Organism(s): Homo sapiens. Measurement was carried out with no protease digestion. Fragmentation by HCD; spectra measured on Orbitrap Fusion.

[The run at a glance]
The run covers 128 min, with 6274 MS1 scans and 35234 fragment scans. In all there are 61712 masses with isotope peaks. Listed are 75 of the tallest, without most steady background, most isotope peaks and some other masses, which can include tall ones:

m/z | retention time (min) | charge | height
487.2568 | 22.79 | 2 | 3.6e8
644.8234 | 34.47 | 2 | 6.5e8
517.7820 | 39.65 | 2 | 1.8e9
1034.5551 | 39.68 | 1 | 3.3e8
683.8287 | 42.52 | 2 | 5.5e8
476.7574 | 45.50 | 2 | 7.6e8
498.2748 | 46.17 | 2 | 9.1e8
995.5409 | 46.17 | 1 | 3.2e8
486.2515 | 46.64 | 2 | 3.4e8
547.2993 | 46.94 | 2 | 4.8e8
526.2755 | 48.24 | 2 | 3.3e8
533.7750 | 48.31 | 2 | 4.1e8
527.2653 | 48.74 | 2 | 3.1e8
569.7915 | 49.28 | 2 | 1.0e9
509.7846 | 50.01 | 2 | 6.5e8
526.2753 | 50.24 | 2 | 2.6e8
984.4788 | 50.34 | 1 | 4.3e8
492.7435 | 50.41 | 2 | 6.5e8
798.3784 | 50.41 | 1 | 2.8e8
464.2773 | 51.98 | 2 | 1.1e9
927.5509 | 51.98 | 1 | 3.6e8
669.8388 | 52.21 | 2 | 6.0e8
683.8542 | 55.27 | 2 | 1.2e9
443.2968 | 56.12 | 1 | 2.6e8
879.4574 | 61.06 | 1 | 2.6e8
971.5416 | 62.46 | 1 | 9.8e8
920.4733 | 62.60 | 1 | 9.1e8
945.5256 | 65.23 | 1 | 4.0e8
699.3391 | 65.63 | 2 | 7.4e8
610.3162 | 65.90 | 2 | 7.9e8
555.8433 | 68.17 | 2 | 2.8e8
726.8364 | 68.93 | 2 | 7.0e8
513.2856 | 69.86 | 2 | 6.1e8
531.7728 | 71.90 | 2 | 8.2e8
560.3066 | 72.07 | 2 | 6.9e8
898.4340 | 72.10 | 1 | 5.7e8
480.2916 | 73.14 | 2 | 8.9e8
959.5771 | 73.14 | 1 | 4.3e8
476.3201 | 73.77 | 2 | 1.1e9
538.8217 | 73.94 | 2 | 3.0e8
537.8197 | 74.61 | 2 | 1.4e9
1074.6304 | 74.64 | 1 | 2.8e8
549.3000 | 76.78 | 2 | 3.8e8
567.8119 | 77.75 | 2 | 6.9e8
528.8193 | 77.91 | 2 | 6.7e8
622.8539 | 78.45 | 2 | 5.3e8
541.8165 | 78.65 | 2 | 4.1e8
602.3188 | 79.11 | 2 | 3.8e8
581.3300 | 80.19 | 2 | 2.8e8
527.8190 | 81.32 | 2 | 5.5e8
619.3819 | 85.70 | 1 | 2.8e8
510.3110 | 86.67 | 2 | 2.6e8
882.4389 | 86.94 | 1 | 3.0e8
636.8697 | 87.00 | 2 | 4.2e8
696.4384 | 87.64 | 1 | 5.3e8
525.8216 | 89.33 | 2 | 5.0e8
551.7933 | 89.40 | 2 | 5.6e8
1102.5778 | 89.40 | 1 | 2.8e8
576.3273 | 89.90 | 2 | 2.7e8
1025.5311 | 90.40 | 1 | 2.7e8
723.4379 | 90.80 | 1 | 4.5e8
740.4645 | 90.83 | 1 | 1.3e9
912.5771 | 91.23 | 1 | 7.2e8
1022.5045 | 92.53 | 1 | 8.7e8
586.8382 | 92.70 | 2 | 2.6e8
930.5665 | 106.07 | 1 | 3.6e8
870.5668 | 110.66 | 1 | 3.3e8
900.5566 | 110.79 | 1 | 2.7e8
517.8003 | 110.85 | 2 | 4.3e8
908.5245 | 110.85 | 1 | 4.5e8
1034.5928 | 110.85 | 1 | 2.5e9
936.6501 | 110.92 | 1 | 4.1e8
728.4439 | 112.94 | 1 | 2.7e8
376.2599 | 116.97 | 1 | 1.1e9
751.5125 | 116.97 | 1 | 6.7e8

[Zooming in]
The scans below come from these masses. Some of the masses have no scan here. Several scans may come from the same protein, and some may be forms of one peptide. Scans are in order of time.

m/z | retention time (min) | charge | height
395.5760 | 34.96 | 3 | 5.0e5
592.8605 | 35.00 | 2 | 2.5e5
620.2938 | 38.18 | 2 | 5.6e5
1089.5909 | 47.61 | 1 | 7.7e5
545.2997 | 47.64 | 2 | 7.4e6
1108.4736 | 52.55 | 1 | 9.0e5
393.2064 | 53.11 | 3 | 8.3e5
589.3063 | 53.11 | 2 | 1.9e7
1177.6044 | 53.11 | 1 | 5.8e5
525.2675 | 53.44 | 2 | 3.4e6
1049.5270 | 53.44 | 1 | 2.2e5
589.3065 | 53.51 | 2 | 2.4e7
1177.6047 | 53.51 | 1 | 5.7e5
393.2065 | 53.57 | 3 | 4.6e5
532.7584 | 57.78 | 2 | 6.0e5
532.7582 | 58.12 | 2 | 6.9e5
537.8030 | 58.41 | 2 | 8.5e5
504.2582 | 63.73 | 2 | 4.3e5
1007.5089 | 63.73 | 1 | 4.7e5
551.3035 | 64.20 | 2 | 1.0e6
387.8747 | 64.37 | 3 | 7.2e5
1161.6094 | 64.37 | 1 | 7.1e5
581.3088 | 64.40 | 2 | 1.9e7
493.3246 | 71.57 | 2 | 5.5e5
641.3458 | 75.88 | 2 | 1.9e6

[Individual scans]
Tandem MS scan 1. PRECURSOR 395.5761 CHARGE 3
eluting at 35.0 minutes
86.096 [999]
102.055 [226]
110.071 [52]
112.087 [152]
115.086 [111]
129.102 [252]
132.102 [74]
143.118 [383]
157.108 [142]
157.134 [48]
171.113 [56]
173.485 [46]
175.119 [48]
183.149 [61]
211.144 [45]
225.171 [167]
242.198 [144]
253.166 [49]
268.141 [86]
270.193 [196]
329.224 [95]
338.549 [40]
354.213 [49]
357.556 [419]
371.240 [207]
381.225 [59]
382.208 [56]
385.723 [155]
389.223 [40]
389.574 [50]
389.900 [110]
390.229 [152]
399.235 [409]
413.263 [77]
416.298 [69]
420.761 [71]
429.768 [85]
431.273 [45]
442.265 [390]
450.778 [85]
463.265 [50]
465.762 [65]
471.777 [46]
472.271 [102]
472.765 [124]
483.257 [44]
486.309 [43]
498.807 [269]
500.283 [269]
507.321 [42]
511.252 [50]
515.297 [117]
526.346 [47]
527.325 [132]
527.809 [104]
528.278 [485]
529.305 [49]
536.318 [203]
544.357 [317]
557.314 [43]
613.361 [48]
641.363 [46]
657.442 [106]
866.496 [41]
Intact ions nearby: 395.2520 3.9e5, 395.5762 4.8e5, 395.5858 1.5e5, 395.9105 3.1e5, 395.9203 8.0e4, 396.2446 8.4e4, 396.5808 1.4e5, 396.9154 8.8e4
Plausible peptides:
#1 RLEELQRKL [firm]
Protein: Vacuolar protein sorting-associated protein 18 homolog (VPS18, Q9P253)
Peaks accounted for: 132.102 = y1; 416.298 = y3; 544.357 = y4; 657.442 = y5; 329.224 = y5(2+); 270.193 = b2; 399.235 = b3; 528.278 = b4; 641.363 = b5; 463.265 = b7(2+); 526.346 = y4-H2O; 527.325 = y4-NH3; 253.166 = b2-NH3; 381.225 = b3-H2O; 382.208 = b3-NH3; 511.252 = b4-NH3; 242.198 = a2; 371.240 = a3; 500.283 = a4; 389.574 = precursor-H2O(3+); 389.900 = precursor-NH3(3+); 413.263 = internal-QRK; 86.096 = immonium L/I; 102.055 = immonium E; 112.087 = immonium R-NH3

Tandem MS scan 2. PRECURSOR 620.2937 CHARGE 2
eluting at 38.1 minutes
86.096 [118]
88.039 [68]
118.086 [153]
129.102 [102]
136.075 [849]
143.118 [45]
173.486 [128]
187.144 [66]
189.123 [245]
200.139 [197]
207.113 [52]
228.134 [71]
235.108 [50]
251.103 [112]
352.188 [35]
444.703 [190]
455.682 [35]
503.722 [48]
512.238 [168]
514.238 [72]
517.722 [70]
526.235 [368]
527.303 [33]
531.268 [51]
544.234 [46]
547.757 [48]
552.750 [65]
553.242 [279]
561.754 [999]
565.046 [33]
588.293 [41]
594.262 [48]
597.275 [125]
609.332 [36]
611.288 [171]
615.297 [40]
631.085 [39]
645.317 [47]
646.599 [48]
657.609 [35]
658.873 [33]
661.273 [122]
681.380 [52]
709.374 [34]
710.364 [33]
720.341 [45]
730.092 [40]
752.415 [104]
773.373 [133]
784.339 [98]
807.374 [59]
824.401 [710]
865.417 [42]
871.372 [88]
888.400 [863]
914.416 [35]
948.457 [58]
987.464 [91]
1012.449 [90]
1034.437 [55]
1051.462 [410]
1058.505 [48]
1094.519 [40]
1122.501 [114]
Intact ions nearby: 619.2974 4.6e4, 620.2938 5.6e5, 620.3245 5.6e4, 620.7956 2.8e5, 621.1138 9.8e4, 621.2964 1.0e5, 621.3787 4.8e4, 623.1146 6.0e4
Plausible peptides:
#1 NLM(+15.99)RNGADYAV [firm]
Protein: Deoxyhypusine synthase (DHPS, P49366)
Peaks accounted for: 118.086 = y1; 189.123 = y2; 352.188 = y3; 865.417 = y8; 1012.449 = y9; 228.134 = b2; 531.268 = b4; 645.317 = b5; 773.373 = b7; 888.400 = b8; 444.703 = b8(2+); 1051.462 = b9; 526.235 = b9(2+); 1122.501 = b10; 561.754 = b10(2+); 948.457 = y9-CH4SO; 709.374 = b7-CH4SO; 824.401 = b8-CH4SO; 871.372 = b8-NH3; 987.464 = b9-CH4SO; 1034.437 = b9-NH3; 517.722 = b9-NH3(2+); 1058.505 = b10-CH4SO; 552.750 = b10-H2O(2+); 553.242 = b10-NH3(2+); 200.139 = a2; 588.293 = precursor-CH4SO(2+); 611.288 = precursor-H2O(2+); 207.113 = internal-YA-CO; 235.108 = internal-YA; 86.096 = immonium L/I; 88.039 = immonium D; 136.075 = immonium Y

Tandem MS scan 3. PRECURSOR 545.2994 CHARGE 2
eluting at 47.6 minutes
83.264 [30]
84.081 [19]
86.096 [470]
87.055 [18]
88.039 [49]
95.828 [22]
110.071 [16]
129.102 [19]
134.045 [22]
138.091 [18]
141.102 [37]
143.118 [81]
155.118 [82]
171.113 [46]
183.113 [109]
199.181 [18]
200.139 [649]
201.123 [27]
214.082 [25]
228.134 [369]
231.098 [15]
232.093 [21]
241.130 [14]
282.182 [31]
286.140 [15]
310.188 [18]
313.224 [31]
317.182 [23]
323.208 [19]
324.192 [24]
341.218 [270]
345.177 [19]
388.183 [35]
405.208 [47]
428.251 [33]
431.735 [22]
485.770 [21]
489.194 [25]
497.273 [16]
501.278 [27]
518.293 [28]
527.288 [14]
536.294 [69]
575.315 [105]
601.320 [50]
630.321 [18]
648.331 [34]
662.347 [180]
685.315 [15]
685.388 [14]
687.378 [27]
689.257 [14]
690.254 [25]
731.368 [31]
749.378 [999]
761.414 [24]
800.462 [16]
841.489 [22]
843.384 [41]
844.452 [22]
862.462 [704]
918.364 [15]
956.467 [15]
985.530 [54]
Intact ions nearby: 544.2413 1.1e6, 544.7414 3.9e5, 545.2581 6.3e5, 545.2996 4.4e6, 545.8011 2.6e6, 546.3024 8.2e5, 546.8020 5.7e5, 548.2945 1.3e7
Plausible peptides:
#1 NLISSGIRET [firm]
Protein: Deoxyhypusine synthase (DHPS, P49366)
Peaks accounted for: 405.208 = y3; 518.293 = y4; 575.315 = y5; 662.347 = y6; 749.378 = y7; 862.462 = y8; 431.735 = y8(2+); 228.134 = b2; 341.218 = b3; 428.251 = b4; 685.388 = b7; 841.489 = b8; 485.770 = b9(2+); 231.098 = y2-H2O; 388.183 = y3-NH3; 731.368 = y7-H2O; 844.452 = y8-H2O; 323.208 = b3-H2O; 324.192 = b3-NH3; 497.273 = b5-H2O; 87.055 = a1; 200.139 = a2; 313.224 = a3; 536.294 = precursor-H2O(2+); 143.118 = internal-GI-CO; 171.113 = internal-GI; 183.113 = internal-IS-H2O; 201.123 = internal-IS; 214.082 = internal-SSG-H2O; 232.093 = internal-SSG; 345.177 = internal-ISSG; 86.096 = immonium L/I

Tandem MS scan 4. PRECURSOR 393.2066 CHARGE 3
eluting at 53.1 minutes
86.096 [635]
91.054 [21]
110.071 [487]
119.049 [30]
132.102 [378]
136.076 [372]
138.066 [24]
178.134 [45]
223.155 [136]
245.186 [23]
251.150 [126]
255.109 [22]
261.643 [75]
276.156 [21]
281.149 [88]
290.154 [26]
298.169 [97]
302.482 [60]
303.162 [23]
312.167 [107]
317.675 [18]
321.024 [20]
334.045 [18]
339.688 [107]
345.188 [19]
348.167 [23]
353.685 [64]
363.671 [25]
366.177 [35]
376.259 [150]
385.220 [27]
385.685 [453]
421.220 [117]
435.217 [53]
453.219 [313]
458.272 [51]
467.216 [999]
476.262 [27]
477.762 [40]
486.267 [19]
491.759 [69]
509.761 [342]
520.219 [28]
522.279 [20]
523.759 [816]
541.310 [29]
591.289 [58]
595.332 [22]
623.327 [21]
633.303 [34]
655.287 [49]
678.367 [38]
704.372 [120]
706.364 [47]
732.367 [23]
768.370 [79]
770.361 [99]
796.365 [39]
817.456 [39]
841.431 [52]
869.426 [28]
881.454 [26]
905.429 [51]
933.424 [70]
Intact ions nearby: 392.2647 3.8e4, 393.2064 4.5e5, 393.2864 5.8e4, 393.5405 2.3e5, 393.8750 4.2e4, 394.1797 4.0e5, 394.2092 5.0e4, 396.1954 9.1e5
Plausible peptides:
#1 HLDRTM(+15.99)YLL [firm]
Protein: Coatomer subunit beta' (COPB2, P35606)
Peaks accounted for: 132.102 = y1; 245.186 = y2; 251.150 = b2; 366.177 = b3; 522.279 = b4; 261.643 = b4(2+); 623.327 = b5; 312.167 = b5(2+); 770.361 = b6; 385.685 = b6(2+); 933.424 = b7; 467.216 = b7(2+); 523.759 = b8(2+); 348.167 = b3-H2O; 303.162 = b5-H2O(2+); 706.364 = b6-CH4SO; 869.426 = b7-CH4SO; 223.155 = a2; 595.332 = a5; 905.429 = a7; 385.220 = internal-LDR; 486.267 = internal-LDRT; 520.219 = internal-DRTM(+15.99); 86.096 = immonium L/I; 110.071 = immonium H; 136.076 = immonium Y

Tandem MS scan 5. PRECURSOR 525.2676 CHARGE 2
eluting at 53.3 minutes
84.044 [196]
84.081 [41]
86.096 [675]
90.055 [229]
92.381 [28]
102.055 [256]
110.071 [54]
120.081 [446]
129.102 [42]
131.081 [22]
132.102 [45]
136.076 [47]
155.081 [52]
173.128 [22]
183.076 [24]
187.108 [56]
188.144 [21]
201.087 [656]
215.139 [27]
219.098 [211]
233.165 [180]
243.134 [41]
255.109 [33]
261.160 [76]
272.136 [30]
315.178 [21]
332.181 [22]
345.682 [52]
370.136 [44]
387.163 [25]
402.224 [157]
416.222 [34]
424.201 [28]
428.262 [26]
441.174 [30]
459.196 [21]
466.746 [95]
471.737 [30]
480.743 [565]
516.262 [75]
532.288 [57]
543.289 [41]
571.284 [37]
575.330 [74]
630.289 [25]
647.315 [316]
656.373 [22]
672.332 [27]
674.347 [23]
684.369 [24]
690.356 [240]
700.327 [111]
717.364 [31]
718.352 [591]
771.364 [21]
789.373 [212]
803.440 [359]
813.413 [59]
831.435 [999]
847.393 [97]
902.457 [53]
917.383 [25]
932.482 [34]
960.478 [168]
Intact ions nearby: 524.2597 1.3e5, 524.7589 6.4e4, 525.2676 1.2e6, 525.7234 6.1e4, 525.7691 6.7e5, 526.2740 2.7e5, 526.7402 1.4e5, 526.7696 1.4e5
Plausible peptides:
#1 FLDRDAIEA [firm]
Protein: Rho GTPase-activating protein 7 (DLC1, Q96QB1)
Peaks accounted for: 90.055 = y1; 219.098 = y2; 332.181 = y3; 674.347 = y6; 789.373 = y7; 902.457 = y8; 261.160 = b2; 532.288 = b4; 647.315 = b5; 718.352 = b6; 831.435 = b7; 416.222 = b7(2+); 960.478 = b8; 480.743 = b8(2+); 201.087 = y2-H2O; 771.364 = y7-H2O; 630.289 = b5-NH3; 471.737 = b8-H2O(2+); 233.165 = a2; 690.356 = a6; 803.440 = a7; 932.482 = a8; 516.262 = precursor-H2O(2+); 215.139 = internal-IE-CO; 243.134 = internal-IE; 272.136 = internal-DR; 387.163 = internal-DRD; 84.044 = immonium E-H2O; 86.096 = immonium L/I; 102.055 = immonium E; 120.081 = immonium F

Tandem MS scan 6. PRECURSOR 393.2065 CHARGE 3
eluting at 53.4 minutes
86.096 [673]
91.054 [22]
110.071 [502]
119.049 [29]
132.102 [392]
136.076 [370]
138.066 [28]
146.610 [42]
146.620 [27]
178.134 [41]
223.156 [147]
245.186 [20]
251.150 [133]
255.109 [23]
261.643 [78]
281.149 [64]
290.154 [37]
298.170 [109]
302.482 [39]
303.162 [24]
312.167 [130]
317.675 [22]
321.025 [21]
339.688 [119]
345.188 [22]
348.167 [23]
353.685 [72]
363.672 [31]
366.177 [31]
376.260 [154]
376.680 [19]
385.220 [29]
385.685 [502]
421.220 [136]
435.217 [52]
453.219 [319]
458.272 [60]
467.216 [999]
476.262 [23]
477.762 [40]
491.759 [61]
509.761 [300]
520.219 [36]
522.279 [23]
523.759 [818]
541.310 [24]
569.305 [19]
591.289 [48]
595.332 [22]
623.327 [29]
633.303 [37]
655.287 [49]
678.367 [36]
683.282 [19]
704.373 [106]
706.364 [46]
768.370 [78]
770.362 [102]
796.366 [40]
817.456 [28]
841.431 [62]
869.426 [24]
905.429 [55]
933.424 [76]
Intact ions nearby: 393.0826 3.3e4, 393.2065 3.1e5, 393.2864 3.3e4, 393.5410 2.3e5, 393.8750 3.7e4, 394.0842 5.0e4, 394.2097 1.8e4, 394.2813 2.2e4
Same precursor as scan 4 and at about the same time. The peaks in common include that scan's b5(2+), b6, b6(2+), b7, b7(2+), b8(2+), y1 and y2.
Plausible peptides:
#1 HLDRTM(+15.99)YLL [firm]
Protein: Coatomer subunit beta' (COPB2, P35606)
Peaks accounted for: 132.102 = y1; 245.186 = y2; 251.150 = b2; 366.177 = b3; 522.279 = b4; 261.643 = b4(2+); 623.327 = b5; 312.167 = b5(2+); 770.362 = b6; 385.685 = b6(2+); 933.424 = b7; 467.216 = b7(2+); 523.759 = b8(2+); 348.167 = b3-H2O; 303.162 = b5-H2O(2+); 706.364 = b6-CH4SO; 376.680 = b6-H2O(2+); 869.426 = b7-CH4SO; 223.156 = a2; 595.332 = a5; 905.429 = a7; 385.220 = internal-LDR; 520.219 = internal-DRTM(+15.99); 86.096 = immonium L/I; 110.071 = immonium H; 136.076 = immonium Y

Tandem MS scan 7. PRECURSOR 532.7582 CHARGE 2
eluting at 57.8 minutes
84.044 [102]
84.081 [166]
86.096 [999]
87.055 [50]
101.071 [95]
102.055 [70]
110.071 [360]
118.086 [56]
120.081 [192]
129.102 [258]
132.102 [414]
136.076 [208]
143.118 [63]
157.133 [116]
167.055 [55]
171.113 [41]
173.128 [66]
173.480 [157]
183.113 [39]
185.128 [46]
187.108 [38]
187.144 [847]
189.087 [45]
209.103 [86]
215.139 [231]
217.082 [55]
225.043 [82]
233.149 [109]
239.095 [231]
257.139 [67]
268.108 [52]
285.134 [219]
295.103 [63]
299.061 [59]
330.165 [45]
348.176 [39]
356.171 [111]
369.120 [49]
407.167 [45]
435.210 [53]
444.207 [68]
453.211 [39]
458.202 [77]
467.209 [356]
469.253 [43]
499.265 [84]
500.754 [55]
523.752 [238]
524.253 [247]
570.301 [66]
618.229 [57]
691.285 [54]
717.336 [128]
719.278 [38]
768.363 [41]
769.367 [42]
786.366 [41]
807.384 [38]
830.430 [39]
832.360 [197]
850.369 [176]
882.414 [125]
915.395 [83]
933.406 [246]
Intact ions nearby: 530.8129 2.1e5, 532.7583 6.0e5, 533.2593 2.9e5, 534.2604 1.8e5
Plausible peptides:
#1 TLFHAM(+15.99)DTL [firm]
Protein: Metastasis-associated protein MTA1 (MTA1, Q13330) (or a close relative)
Peaks accounted for: 132.102 = y1; 233.149 = y2; 348.176 = y3; 850.369 = y7; 215.139 = b2; 499.265 = b4; 570.301 = b5; 717.336 = b6; 832.360 = b7; 933.406 = b8; 467.209 = b8(2+); 330.165 = y3-H2O; 768.363 = b7-CH4SO; 915.395 = b8-H2O; 458.202 = b8-H2O(2+); 187.144 = a2; 500.754 = precursor-CH4SO(2+); 523.752 = precursor-H2O(2+); 524.253 = precursor-NH3(2+); 189.087 = internal-DT-CO; 209.103 = internal-HA; 217.082 = internal-DT; 257.139 = internal-FH-CO; 285.134 = internal-FH; 356.171 = internal-FHA; 469.253 = internal-LFHA; 86.096 = immonium L/I; 110.071 = immonium H; 120.081 = immonium F

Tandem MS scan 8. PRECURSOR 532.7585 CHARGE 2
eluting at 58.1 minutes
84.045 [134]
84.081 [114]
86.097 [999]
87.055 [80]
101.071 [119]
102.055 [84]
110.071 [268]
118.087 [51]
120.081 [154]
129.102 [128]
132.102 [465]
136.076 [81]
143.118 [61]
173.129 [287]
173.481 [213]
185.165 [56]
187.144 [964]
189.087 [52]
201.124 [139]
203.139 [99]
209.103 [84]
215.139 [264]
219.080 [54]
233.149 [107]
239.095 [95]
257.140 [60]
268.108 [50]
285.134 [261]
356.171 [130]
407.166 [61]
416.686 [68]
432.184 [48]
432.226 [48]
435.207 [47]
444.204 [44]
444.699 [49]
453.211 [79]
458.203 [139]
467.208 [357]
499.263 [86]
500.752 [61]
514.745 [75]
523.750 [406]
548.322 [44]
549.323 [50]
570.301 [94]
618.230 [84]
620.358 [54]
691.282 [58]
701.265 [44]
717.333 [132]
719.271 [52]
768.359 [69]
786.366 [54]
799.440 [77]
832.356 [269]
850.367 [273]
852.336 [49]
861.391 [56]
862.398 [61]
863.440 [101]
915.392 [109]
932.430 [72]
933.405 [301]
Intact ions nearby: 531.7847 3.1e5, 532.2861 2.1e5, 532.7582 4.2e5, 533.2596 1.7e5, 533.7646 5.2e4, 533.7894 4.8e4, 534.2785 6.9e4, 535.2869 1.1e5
Same precursor as scan 7 and at about the same time. The peaks in common include that scan's b5, b6, b7, b8, b8(2+), y1, y2 and y7.
Plausible peptides:
#1 TLFHAM(+15.99)DTL [firm]
Protein: Metastasis-associated protein MTA1 (MTA1, Q13330) (or a close relative)
Peaks accounted for: 132.102 = y1; 233.149 = y2; 850.367 = y7; 215.139 = b2; 499.263 = b4; 570.301 = b5; 717.333 = b6; 832.356 = b7; 416.686 = b7(2+); 933.405 = b8; 467.208 = b8(2+); 768.359 = b7-CH4SO; 915.392 = b8-H2O; 458.203 = b8-H2O(2+); 187.144 = a2; 523.750 = precursor-H2O(2+); 209.103 = internal-HA; 219.080 = internal-AM(+15.99); 257.140 = internal-FH-CO; 285.134 = internal-FH; 356.171 = internal-FHA; 86.097 = immonium L/I; 110.071 = immonium H; 120.081 = immonium F

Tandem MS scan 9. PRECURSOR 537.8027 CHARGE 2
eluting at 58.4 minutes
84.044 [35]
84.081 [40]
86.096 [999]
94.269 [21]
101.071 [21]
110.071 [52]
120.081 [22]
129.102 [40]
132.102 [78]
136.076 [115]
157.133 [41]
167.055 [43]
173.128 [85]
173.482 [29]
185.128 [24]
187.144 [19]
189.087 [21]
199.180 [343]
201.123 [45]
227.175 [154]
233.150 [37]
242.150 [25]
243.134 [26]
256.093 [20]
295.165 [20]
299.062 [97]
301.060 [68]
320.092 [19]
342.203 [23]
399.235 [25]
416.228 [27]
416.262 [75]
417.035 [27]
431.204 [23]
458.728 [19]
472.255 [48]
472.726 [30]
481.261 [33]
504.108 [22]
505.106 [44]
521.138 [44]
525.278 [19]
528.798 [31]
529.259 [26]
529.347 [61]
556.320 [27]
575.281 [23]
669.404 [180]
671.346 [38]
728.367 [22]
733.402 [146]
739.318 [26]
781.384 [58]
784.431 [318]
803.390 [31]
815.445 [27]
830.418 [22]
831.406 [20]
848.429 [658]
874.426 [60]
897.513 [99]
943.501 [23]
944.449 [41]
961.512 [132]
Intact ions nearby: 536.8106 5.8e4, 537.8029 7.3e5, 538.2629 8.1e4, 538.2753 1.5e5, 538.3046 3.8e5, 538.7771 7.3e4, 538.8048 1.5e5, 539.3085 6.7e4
Plausible peptides:
#1 ILDGM(+15.99)IRQL [firm]
Protein: Bromodomain and WD repeat-containing protein 1 (BRWD1, Q9NSI6)
Peaks accounted for: 132.102 = y1; 416.262 = y3; 529.347 = y4; 733.402 = y6; 848.429 = y7; 961.512 = y8; 481.261 = y8(2+); 227.175 = b2; 342.203 = b3; 815.445 = b7; 943.501 = b8; 472.255 = b8(2+); 242.150 = y2-H2O; 243.134 = y2-NH3; 399.235 = y3-NH3; 669.404 = y6-CH4SO; 784.431 = y7-CH4SO; 830.418 = y7-H2O; 831.406 = y7-NH3; 897.513 = y8-CH4SO; 199.180 = a2; 528.798 = precursor-H2O(2+); 320.092 = internal-DGM(+15.99); 84.044 = immonium Q-NH3; 86.096 = immonium L/I; 101.071 = immonium Q

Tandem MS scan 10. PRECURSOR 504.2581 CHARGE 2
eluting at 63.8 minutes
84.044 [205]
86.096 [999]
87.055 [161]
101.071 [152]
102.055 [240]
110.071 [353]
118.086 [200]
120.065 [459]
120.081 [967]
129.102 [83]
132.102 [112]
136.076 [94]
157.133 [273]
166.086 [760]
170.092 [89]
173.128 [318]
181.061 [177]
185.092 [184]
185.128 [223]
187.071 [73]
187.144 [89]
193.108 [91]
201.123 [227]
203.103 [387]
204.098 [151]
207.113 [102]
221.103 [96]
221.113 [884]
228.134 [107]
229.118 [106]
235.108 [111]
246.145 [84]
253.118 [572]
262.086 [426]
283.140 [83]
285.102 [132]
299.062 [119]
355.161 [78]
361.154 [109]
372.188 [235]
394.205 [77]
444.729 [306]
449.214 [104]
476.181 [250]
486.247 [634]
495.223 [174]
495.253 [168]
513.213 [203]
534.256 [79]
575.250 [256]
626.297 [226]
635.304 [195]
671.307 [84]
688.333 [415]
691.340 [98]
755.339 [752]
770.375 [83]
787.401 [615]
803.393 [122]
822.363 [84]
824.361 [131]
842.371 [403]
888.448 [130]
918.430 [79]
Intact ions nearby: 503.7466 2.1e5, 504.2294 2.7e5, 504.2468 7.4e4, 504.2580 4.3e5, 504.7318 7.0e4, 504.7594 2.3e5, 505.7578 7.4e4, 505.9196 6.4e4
Plausible peptides:
#1 NM(+15.99)VDVLVTT [firm]
Protein: Deoxyhypusine synthase (DHPS, P49366)
Peaks accounted for: 120.065 = y1; 221.113 = y2; 262.086 = b2; 361.154 = b3; 476.181 = b4; 575.250 = b5; 688.333 = b6; 787.401 = b7; 888.448 = b8; 102.055 = y1-H2O; 203.103 = y2-H2O; 671.307 = b6-NH3; 770.375 = b7-NH3; 87.055 = a1; 495.253 = precursor-H2O(2+); 86.096 = immonium L/I
Likely co-fragmented peptide: ALFSDTPANA/2 at m/z 503.75, with 185.128 = b2; 204.098 = y2; 372.188 = y4; 534.256 = b5; 635.304 = b6; 803.393 = b8; 822.363 = y8

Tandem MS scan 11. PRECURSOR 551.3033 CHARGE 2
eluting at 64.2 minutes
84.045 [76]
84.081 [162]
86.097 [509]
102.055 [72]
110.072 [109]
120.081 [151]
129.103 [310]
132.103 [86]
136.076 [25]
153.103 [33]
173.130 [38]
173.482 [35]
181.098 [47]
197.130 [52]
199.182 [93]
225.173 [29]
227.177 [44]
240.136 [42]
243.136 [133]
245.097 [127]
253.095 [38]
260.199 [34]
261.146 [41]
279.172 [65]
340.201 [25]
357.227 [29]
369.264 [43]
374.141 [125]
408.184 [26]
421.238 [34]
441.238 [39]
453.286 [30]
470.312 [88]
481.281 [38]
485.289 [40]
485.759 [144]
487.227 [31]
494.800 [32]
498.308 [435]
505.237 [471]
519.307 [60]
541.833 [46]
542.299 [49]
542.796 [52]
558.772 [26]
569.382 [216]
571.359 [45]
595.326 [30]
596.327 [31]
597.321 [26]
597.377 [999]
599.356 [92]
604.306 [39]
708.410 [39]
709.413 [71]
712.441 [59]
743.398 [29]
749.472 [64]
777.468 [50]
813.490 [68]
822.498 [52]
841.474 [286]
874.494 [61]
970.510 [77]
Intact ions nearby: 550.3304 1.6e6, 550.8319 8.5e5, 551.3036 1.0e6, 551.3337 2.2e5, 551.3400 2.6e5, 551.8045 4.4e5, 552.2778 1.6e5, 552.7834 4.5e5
Plausible peptides:
#1 RLVEVPM(+15.99)EL [firm]
Protein: Leucine-rich repeat and calponin homology domain-containing protein 1 (LRCH1, Q9Y2L9)
Peaks accounted for: 132.103 = y1; 261.146 = y2; 408.184 = y3; 505.237 = y4; 604.306 = y5; 369.264 = b3; 498.308 = b4; 597.377 = b5; 841.474 = b7; 421.238 = b7(2+); 970.510 = b8; 485.759 = b8(2+); 243.136 = y2-H2O; 441.238 = y4-CH4SO; 487.227 = y4-H2O; 481.281 = b4-NH3; 777.468 = b7-CH4SO; 470.312 = a4; 569.382 = a5; 519.307 = precursor-CH4SO(2+); 542.299 = precursor-H2O(2+); 542.796 = precursor-NH3(2+); 197.130 = internal-VP; 245.097 = internal-PM(+15.99); 374.141 = internal-PM(+15.99)E; 84.045 = immonium E-H2O; 86.097 = immonium L/I; 102.055 = immonium E

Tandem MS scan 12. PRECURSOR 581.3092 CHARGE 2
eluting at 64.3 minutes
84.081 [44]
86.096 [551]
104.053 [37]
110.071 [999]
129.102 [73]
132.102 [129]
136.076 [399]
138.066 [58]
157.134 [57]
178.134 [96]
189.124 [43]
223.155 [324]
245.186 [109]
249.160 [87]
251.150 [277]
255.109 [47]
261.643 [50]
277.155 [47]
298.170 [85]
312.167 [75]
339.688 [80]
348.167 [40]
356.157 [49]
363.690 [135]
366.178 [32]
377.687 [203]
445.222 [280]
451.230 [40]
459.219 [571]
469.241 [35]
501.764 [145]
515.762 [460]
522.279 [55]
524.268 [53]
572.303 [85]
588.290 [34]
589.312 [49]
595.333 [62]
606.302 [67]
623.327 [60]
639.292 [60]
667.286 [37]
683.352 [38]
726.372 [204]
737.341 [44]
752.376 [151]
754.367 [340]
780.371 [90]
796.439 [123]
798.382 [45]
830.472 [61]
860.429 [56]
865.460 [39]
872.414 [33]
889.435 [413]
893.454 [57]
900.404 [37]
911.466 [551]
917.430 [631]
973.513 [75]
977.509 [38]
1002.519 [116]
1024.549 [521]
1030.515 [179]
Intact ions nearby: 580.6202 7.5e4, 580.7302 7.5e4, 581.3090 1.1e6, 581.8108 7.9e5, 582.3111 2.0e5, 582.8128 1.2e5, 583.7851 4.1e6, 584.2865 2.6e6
Relative to scan 6, this peptide measures about 15.99 Da lighter. Recurring here: scan 6's b2, b3, b4, b4(2+), b5, b5(2+), y1 and y2. Shifted by that mass, divided by the ion's charge: scan 6's b6 to 754.367, b6(2+) to 377.687, b7 to 917.430, b7(2+) to 459.219, b8(2+) to 515.762.
Plausible peptides:
#1 HLDRTMYLL [firm]
Protein: Coatomer subunit beta' (COPB2, P35606)
Peaks accounted for: 132.102 = y1; 245.186 = y2; 796.439 = y6; 911.466 = y7; 1024.549 = y8; 251.150 = b2; 366.178 = b3; 522.279 = b4; 261.643 = b4(2+); 623.327 = b5; 312.167 = b5(2+); 754.367 = b6; 377.687 = b6(2+); 917.430 = b7; 459.219 = b7(2+); 1030.515 = b8; 515.762 = b8(2+); 893.454 = y7-H2O; 348.167 = b3-H2O; 606.302 = b5-NH3; 737.341 = b6-NH3; 900.404 = b7-NH3; 223.155 = a2; 595.333 = a5; 726.372 = a6; 889.435 = a7; 1002.519 = a8; 572.303 = precursor-H2O(2+); 249.160 = internal-YL-CO; 277.155 = internal-YL; 86.096 = immonium L/I; 104.053 = immonium M; 110.071 = immonium H; 136.076 = immonium Y

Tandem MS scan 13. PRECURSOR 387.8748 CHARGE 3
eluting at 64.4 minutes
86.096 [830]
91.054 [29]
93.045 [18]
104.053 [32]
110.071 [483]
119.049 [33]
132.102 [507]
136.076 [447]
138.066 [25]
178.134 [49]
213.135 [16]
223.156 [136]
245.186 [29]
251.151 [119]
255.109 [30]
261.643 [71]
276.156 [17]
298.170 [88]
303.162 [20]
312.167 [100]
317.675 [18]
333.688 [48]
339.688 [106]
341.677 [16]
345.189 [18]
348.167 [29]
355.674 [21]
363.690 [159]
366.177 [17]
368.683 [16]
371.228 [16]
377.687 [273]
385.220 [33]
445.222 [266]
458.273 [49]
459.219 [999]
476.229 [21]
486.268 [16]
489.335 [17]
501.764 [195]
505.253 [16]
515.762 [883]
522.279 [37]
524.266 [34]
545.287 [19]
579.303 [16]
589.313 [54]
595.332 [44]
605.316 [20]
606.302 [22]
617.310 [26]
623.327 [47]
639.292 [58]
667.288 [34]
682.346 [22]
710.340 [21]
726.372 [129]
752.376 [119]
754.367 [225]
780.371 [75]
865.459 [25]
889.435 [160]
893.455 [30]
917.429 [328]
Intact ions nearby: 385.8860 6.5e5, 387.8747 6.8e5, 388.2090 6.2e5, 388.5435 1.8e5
The same neutral mass as scan 12, in a different charge state and at about the same time. Recurring here: scan 12's b5(2+), b6, b6(2+), b7, b7(2+), b8(2+), y1 and y2.
Plausible peptides:
#1 HLDRTMYLL [firm]
Protein: Coatomer subunit beta' (COPB2, P35606)
Peaks accounted for: 132.102 = y1; 245.186 = y2; 251.151 = b2; 366.177 = b3; 522.279 = b4; 261.643 = b4(2+); 623.327 = b5; 312.167 = b5(2+); 754.367 = b6; 377.687 = b6(2+); 917.429 = b7; 459.219 = b7(2+); 515.762 = b8(2+); 893.455 = y7-H2O; 348.167 = b3-H2O; 505.253 = b4-NH3; 605.316 = b5-H2O; 606.302 = b5-NH3; 303.162 = b5-H2O(2+); 368.683 = b6-H2O(2+); 223.156 = a2; 595.332 = a5; 726.372 = a6; 889.435 = a7; 385.220 = internal-LDR; 486.268 = internal-LDRT; 86.096 = immonium L/I; 104.053 = immonium M; 110.071 = immonium H; 136.076 = immonium Y

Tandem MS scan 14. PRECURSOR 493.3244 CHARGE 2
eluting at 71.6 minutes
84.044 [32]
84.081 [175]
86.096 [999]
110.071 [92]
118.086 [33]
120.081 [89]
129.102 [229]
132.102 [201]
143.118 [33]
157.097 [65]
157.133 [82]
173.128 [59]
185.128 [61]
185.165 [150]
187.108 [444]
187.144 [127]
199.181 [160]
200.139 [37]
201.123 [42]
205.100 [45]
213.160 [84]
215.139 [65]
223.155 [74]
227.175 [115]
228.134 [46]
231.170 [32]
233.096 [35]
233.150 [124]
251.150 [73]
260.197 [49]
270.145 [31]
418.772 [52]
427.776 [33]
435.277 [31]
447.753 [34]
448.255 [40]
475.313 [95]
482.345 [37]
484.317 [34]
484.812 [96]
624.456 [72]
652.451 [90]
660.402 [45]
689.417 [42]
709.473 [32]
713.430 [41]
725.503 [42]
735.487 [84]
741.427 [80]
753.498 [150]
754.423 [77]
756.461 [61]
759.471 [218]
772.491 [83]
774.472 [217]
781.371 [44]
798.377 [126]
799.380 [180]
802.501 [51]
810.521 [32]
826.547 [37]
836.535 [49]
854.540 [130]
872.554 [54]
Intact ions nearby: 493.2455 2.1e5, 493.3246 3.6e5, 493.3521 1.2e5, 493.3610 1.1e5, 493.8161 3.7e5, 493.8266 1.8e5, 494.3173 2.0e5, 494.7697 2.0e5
Plausible peptides:
#1 LLVRGLTTL [firm]
Protein: Constitutive coactivator of peroxisome proliferator-activated receptor gamma (FAM120B, Q96EK7)
Peaks accounted for: 132.102 = y1; 233.150 = y2; 660.402 = y6; 759.471 = y7; 872.554 = y8; 227.175 = b2; 482.345 = b4; 652.451 = b6; 753.498 = b7; 854.540 = b8; 427.776 = b8(2+); 215.139 = y2-H2O; 735.487 = b7-H2O; 836.535 = b8-H2O; 418.772 = b8-H2O(2+); 199.181 = a2; 624.456 = a6; 725.503 = a7; 826.547 = a8; 484.317 = precursor-H2O(2+); 484.812 = precursor-NH3(2+); 185.165 = internal-LV-CO; 213.160 = internal-LV; 86.096 = immonium L/I

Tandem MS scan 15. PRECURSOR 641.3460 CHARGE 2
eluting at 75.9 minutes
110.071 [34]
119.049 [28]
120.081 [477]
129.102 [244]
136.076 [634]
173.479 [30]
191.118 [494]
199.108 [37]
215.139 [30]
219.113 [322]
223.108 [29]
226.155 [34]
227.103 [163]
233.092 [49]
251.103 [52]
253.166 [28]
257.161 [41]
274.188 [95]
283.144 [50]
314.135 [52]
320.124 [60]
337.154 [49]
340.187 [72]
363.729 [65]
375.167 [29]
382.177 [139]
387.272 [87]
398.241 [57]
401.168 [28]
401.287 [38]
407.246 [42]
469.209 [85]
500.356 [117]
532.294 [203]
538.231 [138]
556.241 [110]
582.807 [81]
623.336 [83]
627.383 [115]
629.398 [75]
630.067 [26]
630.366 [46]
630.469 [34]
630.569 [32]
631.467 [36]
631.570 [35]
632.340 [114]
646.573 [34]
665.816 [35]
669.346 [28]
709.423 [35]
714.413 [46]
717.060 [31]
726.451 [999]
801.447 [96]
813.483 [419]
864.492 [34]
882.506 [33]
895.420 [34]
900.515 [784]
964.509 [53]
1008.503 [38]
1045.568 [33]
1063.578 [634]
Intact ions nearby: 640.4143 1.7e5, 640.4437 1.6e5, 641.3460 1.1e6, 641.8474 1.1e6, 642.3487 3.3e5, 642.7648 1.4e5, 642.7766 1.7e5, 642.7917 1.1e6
Plausible peptides:
#1 AFYSSPEILRV [firm]
Protein: Tectonic-1 (TCTN1, Q2MV58)
Peaks accounted for: 274.188 = y2; 387.272 = y3; 500.356 = y4; 629.398 = y5; 726.451 = y6; 363.729 = y6(2+); 813.483 = y7; 407.246 = y7(2+); 900.515 = y8; 1063.578 = y9; 532.294 = y9(2+); 219.113 = b2; 382.177 = b3; 469.209 = b4; 556.241 = b5; 895.420 = b8; 1008.503 = b9; 582.807 = b10(2+); 257.161 = y2-NH3; 709.423 = y6-NH3; 398.241 = y7-H2O(2+); 882.506 = y8-H2O; 1045.568 = y9-H2O; 538.231 = b5-H2O; 191.118 = a2; 632.340 = precursor-H2O(2+); 199.108 = internal-PE-CO; 223.108 = internal-YS-CO; 227.103 = internal-PE; 233.092 = internal-YS-H2O; 251.103 = internal-YS; 314.135 = internal-SPE; 340.187 = internal-PEI; 401.168 = internal-SSPE; 120.081 = immonium F; 136.076 = immonium Y

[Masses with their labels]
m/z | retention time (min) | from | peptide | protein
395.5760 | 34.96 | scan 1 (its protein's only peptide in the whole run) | RLEELQRKL | VPS18 (rests on one peptide)
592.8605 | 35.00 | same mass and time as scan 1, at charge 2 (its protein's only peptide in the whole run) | RLEELQRKL | VPS18 (rests on one peptide)
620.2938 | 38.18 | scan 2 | NLM(+15.99)RNGADYAV | DHPS
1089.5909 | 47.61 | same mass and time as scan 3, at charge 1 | NLISSGIRET | DHPS
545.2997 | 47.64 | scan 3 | NLISSGIRET | DHPS
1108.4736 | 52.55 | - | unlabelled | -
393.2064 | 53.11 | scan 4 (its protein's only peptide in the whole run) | HLDRTM(+15.99)YLL | COPB2 (rests on one peptide)
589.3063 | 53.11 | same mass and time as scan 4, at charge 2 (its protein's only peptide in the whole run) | HLDRTM(+15.99)YLL | COPB2 (rests on one peptide)
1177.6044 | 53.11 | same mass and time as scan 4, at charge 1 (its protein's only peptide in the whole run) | HLDRTM(+15.99)YLL | COPB2 (rests on one peptide)
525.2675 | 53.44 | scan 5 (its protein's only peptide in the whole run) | FLDRDAIEA | DLC1 (rests on one peptide)
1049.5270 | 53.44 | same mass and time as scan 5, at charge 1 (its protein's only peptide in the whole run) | FLDRDAIEA | DLC1 (rests on one peptide)
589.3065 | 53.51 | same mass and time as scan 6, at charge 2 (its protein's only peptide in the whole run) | HLDRTM(+15.99)YLL | COPB2 (rests on one peptide)
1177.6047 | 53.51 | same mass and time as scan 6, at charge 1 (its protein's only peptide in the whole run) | HLDRTM(+15.99)YLL | COPB2 (rests on one peptide)
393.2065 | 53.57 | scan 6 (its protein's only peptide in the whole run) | HLDRTM(+15.99)YLL | COPB2 (rests on one peptide)
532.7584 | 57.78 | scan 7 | TLFHAM(+15.99)DTL | MTA1 (or a close relative)
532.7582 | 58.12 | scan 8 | TLFHAM(+15.99)DTL | MTA1 (or a close relative)
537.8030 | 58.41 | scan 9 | ILDGM(+15.99)IRQL | BRWD1
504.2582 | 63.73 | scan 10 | NM(+15.99)VDVLVTT | DHPS
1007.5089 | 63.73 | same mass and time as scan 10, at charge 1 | NM(+15.99)VDVLVTT | DHPS
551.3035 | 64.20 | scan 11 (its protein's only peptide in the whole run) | RLVEVPM(+15.99)EL | LRCH1 (rests on one peptide)
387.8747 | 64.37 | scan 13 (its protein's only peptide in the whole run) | HLDRTMYLL | COPB2 (rests on one peptide)
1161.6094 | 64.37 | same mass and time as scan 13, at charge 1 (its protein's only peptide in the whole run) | HLDRTMYLL | COPB2 (rests on one peptide)
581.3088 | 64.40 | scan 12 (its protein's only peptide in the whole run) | HLDRTMYLL | COPB2 (rests on one peptide)
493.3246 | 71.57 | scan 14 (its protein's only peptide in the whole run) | LLVRGLTTL | FAM120B (rests on one peptide)
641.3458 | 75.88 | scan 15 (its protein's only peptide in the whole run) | AFYSSPEILRV | TCTN1 (rests on one peptide)

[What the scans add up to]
- Scans 2, 3 and 10: 3 peptides of Deoxyhypusine synthase (DHPS, P49366). These scans cover residues 106-115, 123-131 and 294-304 of its 369 residues.